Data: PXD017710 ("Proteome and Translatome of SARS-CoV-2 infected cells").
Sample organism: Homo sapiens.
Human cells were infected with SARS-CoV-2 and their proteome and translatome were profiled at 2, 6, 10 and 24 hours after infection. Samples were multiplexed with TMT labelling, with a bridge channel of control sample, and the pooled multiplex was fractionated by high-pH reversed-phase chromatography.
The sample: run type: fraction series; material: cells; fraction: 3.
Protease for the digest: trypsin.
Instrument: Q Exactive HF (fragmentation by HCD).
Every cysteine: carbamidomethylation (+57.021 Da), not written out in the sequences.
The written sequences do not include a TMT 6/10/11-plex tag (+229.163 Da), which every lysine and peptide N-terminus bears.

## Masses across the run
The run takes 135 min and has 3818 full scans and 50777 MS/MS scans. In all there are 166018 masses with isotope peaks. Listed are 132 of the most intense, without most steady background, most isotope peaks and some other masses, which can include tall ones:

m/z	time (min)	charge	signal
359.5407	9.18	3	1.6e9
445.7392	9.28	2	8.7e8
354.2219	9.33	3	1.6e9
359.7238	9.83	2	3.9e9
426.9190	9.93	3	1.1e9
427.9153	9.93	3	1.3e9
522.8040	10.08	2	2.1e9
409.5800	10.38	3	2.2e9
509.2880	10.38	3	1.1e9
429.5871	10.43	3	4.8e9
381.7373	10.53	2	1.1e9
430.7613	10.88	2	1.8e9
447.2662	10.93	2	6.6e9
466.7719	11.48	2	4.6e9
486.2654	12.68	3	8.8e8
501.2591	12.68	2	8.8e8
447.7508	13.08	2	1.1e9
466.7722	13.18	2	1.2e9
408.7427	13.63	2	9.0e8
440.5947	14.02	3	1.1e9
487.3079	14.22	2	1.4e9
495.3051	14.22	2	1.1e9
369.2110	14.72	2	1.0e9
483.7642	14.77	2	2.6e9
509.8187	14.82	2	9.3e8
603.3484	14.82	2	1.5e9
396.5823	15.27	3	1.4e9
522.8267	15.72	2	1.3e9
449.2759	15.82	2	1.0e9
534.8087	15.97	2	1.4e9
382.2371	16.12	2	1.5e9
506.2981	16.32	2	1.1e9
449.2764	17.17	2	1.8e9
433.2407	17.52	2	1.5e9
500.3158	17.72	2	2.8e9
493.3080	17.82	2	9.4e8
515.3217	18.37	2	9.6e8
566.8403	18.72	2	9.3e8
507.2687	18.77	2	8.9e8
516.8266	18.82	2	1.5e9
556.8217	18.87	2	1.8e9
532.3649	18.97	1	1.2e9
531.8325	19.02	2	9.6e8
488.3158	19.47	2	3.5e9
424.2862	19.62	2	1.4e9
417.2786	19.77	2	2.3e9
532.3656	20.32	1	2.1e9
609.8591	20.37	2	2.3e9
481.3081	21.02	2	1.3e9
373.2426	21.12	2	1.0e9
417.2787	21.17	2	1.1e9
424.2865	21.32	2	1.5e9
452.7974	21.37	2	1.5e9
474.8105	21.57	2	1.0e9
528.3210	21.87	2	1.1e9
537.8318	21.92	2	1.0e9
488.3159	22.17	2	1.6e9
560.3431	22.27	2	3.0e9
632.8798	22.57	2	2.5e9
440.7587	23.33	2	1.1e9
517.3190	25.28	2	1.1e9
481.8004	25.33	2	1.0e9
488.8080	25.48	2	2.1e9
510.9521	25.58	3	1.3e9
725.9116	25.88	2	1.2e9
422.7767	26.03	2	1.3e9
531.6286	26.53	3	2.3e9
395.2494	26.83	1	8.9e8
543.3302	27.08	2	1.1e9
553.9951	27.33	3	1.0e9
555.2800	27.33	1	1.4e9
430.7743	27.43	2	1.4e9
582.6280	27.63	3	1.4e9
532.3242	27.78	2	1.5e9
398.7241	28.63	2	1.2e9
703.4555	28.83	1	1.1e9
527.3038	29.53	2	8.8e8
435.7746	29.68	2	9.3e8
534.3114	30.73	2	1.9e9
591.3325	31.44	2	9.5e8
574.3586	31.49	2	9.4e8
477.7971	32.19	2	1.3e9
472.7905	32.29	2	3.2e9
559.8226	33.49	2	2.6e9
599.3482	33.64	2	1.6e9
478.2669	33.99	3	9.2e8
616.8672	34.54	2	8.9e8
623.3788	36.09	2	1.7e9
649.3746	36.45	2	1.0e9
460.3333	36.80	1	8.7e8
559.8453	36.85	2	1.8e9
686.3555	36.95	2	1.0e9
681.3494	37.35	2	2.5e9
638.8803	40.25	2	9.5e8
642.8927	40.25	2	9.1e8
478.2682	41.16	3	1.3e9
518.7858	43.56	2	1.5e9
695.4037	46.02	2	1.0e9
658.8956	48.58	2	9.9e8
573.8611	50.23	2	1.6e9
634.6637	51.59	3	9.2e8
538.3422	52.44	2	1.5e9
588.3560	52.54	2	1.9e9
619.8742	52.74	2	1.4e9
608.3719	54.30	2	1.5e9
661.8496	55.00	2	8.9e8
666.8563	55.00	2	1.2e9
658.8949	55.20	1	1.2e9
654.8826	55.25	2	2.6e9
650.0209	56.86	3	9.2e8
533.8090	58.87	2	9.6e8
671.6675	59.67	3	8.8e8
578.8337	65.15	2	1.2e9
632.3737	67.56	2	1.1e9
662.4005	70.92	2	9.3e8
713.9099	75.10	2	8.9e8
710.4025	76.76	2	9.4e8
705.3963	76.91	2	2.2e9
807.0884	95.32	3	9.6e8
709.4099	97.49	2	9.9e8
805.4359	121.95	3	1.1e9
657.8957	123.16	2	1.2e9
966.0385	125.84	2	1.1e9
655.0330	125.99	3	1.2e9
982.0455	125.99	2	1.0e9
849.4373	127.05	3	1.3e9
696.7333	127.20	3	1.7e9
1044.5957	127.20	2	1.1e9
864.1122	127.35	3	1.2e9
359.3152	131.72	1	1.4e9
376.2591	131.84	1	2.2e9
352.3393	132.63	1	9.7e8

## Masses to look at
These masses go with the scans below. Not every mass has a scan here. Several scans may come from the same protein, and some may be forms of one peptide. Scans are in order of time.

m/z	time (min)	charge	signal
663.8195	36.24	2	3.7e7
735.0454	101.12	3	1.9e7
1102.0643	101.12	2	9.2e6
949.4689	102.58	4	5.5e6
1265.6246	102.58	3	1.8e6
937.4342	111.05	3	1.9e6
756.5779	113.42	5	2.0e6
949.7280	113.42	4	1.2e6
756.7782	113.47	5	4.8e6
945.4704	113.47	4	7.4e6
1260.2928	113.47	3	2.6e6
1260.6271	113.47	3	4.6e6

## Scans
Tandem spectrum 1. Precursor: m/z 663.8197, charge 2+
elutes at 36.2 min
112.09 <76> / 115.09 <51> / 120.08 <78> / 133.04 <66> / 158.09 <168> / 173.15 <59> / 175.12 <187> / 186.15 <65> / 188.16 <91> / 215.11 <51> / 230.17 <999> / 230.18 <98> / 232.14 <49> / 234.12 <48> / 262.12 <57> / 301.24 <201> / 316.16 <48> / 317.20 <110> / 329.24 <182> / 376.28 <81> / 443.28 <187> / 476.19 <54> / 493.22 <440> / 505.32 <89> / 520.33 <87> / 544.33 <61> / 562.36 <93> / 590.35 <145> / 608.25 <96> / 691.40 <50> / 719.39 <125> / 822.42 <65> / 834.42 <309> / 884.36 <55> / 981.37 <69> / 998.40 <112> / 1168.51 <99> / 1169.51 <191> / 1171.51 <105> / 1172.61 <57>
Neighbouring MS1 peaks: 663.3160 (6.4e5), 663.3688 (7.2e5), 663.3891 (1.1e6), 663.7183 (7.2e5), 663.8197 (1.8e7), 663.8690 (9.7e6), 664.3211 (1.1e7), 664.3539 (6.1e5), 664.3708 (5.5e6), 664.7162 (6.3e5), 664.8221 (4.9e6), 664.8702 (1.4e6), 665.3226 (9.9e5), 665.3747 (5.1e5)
Identified fragments:
Imm-R-17: 112.09
Imm-F: 120.08
Imm-C(cam): 133.04
y1-17: 158.09
y1: 175.12
y2-17: 215.11
tag ion: 230.17
y2: 232.14
int(NF-28): 234.12
int(NF): 262.12
a1: 301.24
y3-17: 316.16
b1: 329.24
b2: 443.28
y4-17: 476.19
y4: 493.22
a3: 562.36
b3: 590.35
y5: 608.25
a4: 691.40
b4: 719.39
b5: 834.42
y7: 884.36
y8-17: 981.37
y8: 998.40
Candidate sequences:
1) VNFEDCTGR 99%

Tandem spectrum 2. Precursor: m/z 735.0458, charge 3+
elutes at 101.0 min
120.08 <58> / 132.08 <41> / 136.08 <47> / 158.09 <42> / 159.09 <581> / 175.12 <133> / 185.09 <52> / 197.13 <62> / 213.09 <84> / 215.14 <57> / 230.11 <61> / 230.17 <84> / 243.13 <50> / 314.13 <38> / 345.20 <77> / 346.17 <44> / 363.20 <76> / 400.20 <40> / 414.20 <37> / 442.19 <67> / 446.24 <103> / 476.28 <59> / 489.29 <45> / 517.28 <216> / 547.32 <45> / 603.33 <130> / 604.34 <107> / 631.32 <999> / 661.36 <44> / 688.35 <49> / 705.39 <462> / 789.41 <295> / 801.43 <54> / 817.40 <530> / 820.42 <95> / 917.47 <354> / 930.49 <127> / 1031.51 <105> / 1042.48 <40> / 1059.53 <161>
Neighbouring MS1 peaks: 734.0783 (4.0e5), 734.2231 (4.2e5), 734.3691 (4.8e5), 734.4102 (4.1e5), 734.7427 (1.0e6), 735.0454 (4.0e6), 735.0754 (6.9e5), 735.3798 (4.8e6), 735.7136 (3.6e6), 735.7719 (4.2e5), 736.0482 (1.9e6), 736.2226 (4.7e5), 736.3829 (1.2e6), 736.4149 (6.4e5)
Identified fragments:
y1-17: 158.09
Imm-W: 159.09
y1: 175.12
int(PD-28): 185.09
int(PD): 213.09
int(LE-28): 215.14
int(TGA): 230.11
tag ion: 230.17
int(LE): 243.13
int(PDT): 314.13
b1: 345.20
y3-17: 346.17
y3: 363.20
int(PDTGA): 442.19
b2: 446.24
y4: 476.28
a3: 489.29
b3: 517.28
y5: 547.32
a4: 603.33
y6: 604.34
b4: 631.32
y7: 705.39
a5: 789.41
b5: 817.40
y8: 820.42
y9: 917.47
b6: 930.49
y10: 1031.51
b7: 1059.53
Candidate sequences:
1) DTANWLEINPDTGAISTR 99%

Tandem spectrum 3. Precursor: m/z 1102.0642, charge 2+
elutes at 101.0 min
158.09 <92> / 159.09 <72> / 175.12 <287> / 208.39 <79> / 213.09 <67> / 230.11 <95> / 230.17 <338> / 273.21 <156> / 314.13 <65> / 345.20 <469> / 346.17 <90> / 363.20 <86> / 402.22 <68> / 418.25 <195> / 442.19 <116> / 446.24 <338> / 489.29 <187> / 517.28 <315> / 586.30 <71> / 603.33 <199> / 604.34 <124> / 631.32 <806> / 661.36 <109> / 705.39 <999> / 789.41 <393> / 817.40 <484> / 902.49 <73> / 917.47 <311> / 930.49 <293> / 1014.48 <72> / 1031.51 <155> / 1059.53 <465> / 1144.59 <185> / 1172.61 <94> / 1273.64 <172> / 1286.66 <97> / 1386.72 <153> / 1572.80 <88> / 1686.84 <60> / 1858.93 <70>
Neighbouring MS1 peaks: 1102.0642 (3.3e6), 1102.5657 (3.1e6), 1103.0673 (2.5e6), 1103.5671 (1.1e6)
Same neutral mass as scan 2, in a different charge state and at about the same time. Shared peaks include scan 2's b6, b7, y1, y3, y6, y7, y9 and y10.
Identified fragments:
y1-17: 158.09
Imm-W: 159.09
y1: 175.12
int(PD): 213.09
int(TGA): 230.11
tag ion: 230.17
int(PDT): 314.13
b1: 345.20
y3-17: 346.17
y3: 363.20
a2: 418.25
int(PDTGA): 442.19
b2: 446.24
a3: 489.29
b3: 517.28
a4: 603.33
y6: 604.34
b4: 631.32
y7: 705.39
a5: 789.41
b5: 817.40
a6: 902.49
y9: 917.47
b6: 930.49
y10-17: 1014.48
y10: 1031.51
b7: 1059.53
y11: 1144.59
b8: 1172.61
y12: 1273.64
b9: 1286.66
y13: 1386.72
y14: 1572.80
y15: 1686.84
y17: 1858.93
Candidate sequences:
1) DTANWLEINPDTGAISTR 99%

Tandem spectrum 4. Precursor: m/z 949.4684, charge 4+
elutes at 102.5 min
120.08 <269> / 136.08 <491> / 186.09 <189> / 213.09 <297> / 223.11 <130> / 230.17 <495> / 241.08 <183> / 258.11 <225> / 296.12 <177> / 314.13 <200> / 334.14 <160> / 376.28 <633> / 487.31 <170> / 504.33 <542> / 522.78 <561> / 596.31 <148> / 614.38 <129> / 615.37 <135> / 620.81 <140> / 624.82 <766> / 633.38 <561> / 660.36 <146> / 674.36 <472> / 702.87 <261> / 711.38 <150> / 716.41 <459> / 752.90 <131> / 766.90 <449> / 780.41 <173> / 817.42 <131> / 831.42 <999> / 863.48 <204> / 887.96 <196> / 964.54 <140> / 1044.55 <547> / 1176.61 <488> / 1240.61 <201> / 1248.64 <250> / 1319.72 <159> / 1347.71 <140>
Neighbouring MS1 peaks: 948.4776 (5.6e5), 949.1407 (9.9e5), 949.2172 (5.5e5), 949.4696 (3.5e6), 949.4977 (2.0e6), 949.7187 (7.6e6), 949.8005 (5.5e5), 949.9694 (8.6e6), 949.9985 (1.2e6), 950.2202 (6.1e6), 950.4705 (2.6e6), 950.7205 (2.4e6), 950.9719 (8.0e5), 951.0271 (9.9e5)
Identified fragments:
Imm-F: 120.08
Imm-Y: 136.08
int(GQ): 186.09
int(PD): 213.09
tag ion: 230.17
int(QE): 258.11
int(PDT-18): 296.12
int(PDT): 314.13
y1: 376.28
y2-17: 487.31
y2: 504.33
b7^2: 522.78
b8^2: 596.31
b3: 614.38
y3-18: 615.37
y8^2: 620.81
b9^2: 624.82
y3: 633.38
b10^2: 674.36
b11^2: 702.87
y4-64: 716.41
b12^2: 766.90
y4: 780.41
b13^2: 831.42
y5-64: 863.48
b14^2: 887.96
y6-64: 964.54
b7: 1044.55
y8-64: 1176.61
y8: 1240.61
b9: 1248.64
a10: 1319.72
b10: 1347.71
Candidate sequences:
1) RVEVSEDFGVGQEITSYTAQEPDTFM[+15.9949]EQK 99%

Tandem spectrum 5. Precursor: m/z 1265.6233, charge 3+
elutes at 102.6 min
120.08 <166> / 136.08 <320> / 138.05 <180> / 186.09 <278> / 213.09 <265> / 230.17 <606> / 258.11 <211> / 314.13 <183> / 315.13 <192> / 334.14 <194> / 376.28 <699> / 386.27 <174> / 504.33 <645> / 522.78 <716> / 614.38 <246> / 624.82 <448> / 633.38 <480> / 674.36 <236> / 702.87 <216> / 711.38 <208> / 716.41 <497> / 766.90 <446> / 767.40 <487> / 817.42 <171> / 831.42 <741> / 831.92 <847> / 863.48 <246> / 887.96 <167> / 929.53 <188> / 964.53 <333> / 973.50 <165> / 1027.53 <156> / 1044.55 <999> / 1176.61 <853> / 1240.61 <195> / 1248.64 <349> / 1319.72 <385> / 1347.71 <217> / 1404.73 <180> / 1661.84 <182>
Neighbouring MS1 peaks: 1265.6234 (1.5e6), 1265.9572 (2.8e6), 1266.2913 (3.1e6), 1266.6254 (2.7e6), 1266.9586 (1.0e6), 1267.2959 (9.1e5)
The same neutral mass as scan 4, at another charge and at about the same time. Shared peaks include that scan's b11^2, b12^2, b13^2, b14^2, y1, y2, y3 and y8.
Identified fragments:
Imm-F: 120.08
Imm-Y: 136.08
int(GQ): 186.09
int(PD): 213.09
tag ion: 230.17
int(QE): 258.11
int(PDT): 314.13
int(GQE): 315.13
y1: 376.28
b1: 386.27
y2: 504.33
b7^2: 522.78
b3: 614.38
b9^2: 624.82
y3: 633.38
b10^2: 674.36
b11^2: 702.87
y4-64: 716.41
b12^2: 766.90
b12^2 isotope: 767.40
b13^2: 831.42
b13^2 isotope: 831.92
y5-64: 863.48
b14^2: 887.96
b6: 929.53
y6-64: 964.53
b16-17^2: 973.50
b7-17: 1027.53
b7: 1044.55
y8-64: 1176.61
y8: 1240.61
b9: 1248.64
a10: 1319.72
b10: 1347.71
b11: 1404.73
b13: 1661.84
Candidate sequences:
1) RVEVSEDFGVGQEITSYTAQEPDTFM[+15.9949]EQK 99%

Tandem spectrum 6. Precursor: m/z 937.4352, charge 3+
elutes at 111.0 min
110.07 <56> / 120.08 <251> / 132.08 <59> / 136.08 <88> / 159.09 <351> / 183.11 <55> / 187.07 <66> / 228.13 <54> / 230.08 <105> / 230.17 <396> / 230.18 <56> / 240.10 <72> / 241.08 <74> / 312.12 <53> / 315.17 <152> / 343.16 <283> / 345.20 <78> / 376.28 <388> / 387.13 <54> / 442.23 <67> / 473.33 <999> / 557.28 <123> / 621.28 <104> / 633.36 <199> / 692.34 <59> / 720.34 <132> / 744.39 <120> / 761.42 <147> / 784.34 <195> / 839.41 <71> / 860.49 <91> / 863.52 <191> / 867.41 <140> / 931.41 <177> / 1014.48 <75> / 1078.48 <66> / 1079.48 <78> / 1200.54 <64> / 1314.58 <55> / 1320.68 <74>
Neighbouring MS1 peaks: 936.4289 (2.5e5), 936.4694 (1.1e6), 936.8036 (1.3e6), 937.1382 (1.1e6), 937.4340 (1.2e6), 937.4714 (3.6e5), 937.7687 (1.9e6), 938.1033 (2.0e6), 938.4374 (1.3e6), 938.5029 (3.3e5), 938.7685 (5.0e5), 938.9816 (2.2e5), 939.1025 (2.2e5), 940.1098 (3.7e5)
Identified fragments:
Imm-F: 120.08
Imm-Y: 136.08
Imm-W: 159.09
int(GE): 187.07
int(QV): 228.13
tag ion: 230.17
b1: 345.20
y1: 376.28
y2: 473.33
b3-64: 557.28
b3: 621.28
y3: 633.36
b4-64: 720.34
y4-17: 744.39
y4: 761.42
b4: 784.34
y5: 860.49
b5-64: 867.41
b5: 931.41
b6-64: 1014.48
b6: 1078.48
b6 isotope: 1079.48
b8-64: 1200.54
b9-64: 1314.58
Candidate sequences:
1) DM[+15.9949]EYFFGENWEEQVQCPK 99%

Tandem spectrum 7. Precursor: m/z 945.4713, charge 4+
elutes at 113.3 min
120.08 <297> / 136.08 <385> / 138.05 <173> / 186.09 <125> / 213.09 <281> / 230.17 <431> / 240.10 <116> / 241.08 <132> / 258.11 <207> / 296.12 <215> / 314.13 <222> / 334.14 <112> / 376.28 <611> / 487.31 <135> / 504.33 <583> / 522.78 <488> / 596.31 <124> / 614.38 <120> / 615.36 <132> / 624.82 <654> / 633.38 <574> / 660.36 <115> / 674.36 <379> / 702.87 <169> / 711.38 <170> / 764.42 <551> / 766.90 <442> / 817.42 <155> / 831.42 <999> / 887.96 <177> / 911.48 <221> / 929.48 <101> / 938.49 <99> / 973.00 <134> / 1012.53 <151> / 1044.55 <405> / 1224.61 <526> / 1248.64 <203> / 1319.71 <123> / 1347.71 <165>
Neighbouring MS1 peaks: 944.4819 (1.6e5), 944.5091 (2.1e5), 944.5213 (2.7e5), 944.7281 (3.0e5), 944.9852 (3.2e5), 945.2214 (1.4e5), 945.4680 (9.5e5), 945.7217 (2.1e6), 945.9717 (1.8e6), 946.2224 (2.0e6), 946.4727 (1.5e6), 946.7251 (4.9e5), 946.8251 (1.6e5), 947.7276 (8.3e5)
Against scan 4, this peptide measures about 15.99 Da lighter. The peaks in common include that scan's b10^2, b11^2, b12^2, b13^2, b14^2, y1, y2 and y3. Moved by the same mass: scan 4's y4 to 764.42, y8 to 1224.61.
Identified fragments:
Imm-F: 120.08
Imm-Y: 136.08
int(GQ): 186.09
int(PD): 213.09
tag ion: 230.17
int(QE-18): 240.10
int(QE): 258.11
int(PDT-18): 296.12
int(PDT): 314.13
y1: 376.28
y2-17: 487.31
y2: 504.33
b7^2: 522.78
b8^2: 596.31
b3: 614.38
y3-18: 615.36
b9^2: 624.82
y3: 633.38
b10^2: 674.36
b11^2: 702.87
y4: 764.42
b12^2: 766.90
b13^2: 831.42
b14^2: 887.96
y5: 911.48
b15-18^2: 929.48
b15^2: 938.49
b16-18^2: 973.00
y6: 1012.53
b7: 1044.55
y8: 1224.61
b9: 1248.64
a10: 1319.71
b10: 1347.71
Candidate sequences:
1) RVEVSEDFGVGQEITSYTAQEPDTFMEQK 99%

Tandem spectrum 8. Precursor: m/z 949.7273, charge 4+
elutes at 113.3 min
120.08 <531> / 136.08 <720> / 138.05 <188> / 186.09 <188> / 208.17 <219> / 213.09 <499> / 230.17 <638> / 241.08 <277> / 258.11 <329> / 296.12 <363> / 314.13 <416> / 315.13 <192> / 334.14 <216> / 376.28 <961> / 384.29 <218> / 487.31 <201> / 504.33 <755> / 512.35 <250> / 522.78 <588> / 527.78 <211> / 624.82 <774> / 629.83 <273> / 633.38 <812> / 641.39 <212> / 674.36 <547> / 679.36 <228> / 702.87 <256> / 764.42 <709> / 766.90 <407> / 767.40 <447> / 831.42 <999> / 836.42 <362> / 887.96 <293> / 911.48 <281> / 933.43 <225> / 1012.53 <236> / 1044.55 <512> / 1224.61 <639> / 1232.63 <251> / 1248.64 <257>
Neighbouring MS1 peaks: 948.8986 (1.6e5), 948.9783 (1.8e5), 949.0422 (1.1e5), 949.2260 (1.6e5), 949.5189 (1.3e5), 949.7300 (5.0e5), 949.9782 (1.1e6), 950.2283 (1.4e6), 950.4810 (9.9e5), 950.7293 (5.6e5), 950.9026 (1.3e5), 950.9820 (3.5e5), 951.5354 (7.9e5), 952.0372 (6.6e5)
Identified fragments:
Imm-F: 120.08
Imm-Y: 136.08
int(GQ): 186.09
tag ion: 230.17
int(QE): 258.11
int(GQE): 315.13
y1: 376.28
y2-17: 487.31
y2: 504.33
b7^2: 522.78
b9^2: 624.82
y3: 633.38
b10^2: 674.36
b11^2: 702.87
y4: 764.42
b12^2: 766.90
b12^2 isotope: 767.40
b13^2: 831.42
b14^2: 887.96
y5: 911.48
y6: 1012.53
b7: 1044.55
b9: 1248.64
Candidate sequences:
1) RVEVSEDFGVGQEITSYTAQEP[+15.9949]DTFMEQK as its M+1 isotope 90%

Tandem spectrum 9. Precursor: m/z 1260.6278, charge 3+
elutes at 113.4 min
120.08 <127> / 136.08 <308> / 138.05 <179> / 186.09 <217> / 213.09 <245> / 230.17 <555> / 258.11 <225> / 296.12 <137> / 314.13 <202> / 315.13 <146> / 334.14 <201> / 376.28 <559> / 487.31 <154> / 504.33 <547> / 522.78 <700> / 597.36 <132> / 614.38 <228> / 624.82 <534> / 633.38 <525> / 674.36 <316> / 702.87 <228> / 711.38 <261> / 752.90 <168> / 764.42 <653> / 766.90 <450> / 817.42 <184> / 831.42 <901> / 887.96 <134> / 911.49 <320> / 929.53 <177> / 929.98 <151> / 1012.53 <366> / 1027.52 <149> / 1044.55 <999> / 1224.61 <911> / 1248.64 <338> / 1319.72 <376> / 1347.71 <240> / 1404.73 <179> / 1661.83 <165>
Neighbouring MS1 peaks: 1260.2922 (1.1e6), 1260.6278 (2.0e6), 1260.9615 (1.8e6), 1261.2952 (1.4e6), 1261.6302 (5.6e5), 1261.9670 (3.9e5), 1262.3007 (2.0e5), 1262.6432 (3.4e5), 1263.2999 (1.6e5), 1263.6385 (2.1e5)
Identified fragments:
Imm-F: 120.08
Imm-Y: 136.08
int(GQ): 186.09
int(PD): 213.09
tag ion: 230.17
int(QE): 258.11
int(PDT-18): 296.12
int(PDT): 314.13
int(GQE): 315.13
y1: 376.28
y2-17: 487.31
y2: 504.33
b7^2: 522.78
b3-17: 597.36
b3: 614.38
b9^2: 624.82
y3: 633.38
b10^2: 674.36
b11^2: 702.87
y4: 764.42
b12^2: 766.90
b13^2: 831.42
b14^2: 887.96
y5: 911.49
b6: 929.53
y6: 1012.53
b7-17: 1027.52
b7: 1044.55
y8: 1224.61
b9: 1248.64
a10: 1319.72
b10: 1347.71
b11: 1404.73
b13: 1661.83
Candidate sequences:
1) RVEVSEDFGVGQEITSYTAQEPDTFMEQK as its M+1 isotope 99%

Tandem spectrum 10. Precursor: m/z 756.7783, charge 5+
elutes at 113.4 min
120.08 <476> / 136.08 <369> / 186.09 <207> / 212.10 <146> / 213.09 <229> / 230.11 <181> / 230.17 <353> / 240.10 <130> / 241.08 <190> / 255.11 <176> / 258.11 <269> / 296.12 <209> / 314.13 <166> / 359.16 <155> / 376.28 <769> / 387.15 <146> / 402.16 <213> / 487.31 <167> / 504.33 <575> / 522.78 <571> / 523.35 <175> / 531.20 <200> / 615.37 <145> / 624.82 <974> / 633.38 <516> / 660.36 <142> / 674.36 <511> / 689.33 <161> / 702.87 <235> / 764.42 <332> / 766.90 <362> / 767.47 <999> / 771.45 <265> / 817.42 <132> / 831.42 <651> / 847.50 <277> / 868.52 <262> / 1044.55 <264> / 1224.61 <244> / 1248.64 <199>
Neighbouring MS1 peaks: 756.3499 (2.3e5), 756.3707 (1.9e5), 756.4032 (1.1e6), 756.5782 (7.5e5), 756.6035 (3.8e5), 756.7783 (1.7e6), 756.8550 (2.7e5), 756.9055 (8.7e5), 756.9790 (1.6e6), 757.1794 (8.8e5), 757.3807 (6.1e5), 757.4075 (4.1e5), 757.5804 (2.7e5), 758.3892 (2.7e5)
Identified fragments:
Imm-F: 120.08
Imm-Y: 136.08
int(GQ): 186.09
int(PD): 213.09
int(QE-28): 230.11
tag ion: 230.17
int(QE-18): 240.10
int(QE): 258.11
int(PDT-18): 296.12
int(PDT): 314.13
y1: 376.28
y2-17: 487.31
y2: 504.33
b7^2: 522.78
y3-18: 615.37
b9^2: 624.82
y3: 633.38
b10^2: 674.36
b11^2: 702.87
y4: 764.42
b12^2: 766.90
b13^2: 831.42
b7: 1044.55
y8: 1224.61
b9: 1248.64
Candidate sequences:
1) RVEVSEDFGVGQEITSYTAQEPDTFMEQK as its M+1 isotope 90%

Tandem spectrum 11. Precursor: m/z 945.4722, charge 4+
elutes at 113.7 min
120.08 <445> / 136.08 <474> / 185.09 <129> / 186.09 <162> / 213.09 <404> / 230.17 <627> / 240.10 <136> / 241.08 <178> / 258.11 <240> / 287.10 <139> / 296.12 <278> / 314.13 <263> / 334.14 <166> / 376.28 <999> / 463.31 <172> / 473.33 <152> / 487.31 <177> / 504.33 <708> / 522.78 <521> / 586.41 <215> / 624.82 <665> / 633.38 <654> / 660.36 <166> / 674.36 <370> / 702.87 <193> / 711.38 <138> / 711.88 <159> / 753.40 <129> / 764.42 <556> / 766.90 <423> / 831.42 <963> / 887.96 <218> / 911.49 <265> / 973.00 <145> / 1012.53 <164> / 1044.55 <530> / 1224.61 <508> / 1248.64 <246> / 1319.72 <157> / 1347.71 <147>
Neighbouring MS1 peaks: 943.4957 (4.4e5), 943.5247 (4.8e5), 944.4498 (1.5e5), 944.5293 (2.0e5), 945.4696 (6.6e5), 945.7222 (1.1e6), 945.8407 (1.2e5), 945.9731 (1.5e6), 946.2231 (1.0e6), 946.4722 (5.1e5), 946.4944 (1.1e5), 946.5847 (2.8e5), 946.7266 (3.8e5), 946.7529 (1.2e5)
The same precursor as scan 7 and at about the same time. Shared peaks include scan 7's b14^2, y1, y2, y3, y4, y5, y6 and y8.
Identified fragments:
Imm-F: 120.08
Imm-Y: 136.08
int(PD-28): 185.09
int(GQ): 186.09
int(PD): 213.09
tag ion: 230.17
int(QE-18): 240.10
int(QE): 258.11
int(PDT-18): 296.12
int(PDT): 314.13
y1: 376.28
y2-17: 487.31
y2: 504.33
b7^2: 522.78
b9^2: 624.82
y3: 633.38
b10^2: 674.36
b11^2: 702.87
y4: 764.42
b12^2: 766.90
b13^2: 831.42
b14^2: 887.96
y5: 911.49
b16-18^2: 973.00
y6: 1012.53
b7: 1044.55
y8: 1224.61
b9: 1248.64
a10: 1319.72
b10: 1347.71
Candidate sequences:
1) RVEVSEDFGVGQEITSYTAQEPDTFMEQK 99%

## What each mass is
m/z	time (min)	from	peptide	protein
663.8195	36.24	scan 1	VNFEDCTGR	CDH1
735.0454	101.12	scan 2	DTANWLEINPDTGAISTR	CDH1
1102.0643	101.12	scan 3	DTANWLEINPDTGAISTR	CDH1
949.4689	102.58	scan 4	RVEVSEDFGVGQEITSYTAQEPDTFM[+15.9949]EQK	CDH1
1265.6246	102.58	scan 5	RVEVSEDFGVGQEITSYTAQEPDTFM[+15.9949]EQK	CDH1
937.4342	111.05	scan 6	DM[+15.9949]EYFFGENWEEQVQCPK	HMOX2
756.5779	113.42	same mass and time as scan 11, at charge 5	RVEVSEDFGVGQEITSYTAQEPDTFMEQK	CDH1
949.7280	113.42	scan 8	RVEVSEDFGVGQEITSYTAQEP[+15.9949]DTFMEQK as its M+1 isotope	CDH1
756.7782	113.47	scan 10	RVEVSEDFGVGQEITSYTAQEPDTFMEQK as its M+1 isotope	CDH1
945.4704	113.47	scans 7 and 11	RVEVSEDFGVGQEITSYTAQEPDTFMEQK	CDH1
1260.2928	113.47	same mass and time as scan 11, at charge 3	RVEVSEDFGVGQEITSYTAQEPDTFMEQK	CDH1
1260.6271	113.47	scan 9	RVEVSEDFGVGQEITSYTAQEPDTFMEQK as its M+1 isotope	CDH1

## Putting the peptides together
- Scans 1, 2, 3, 4, 5, 7, 8, 9, 10 and 11: 3 peptides of Cadherin-1 (CDH1, P12830). These scans cover residues 55-63, 492-520 and 528-545 of its 882 residues.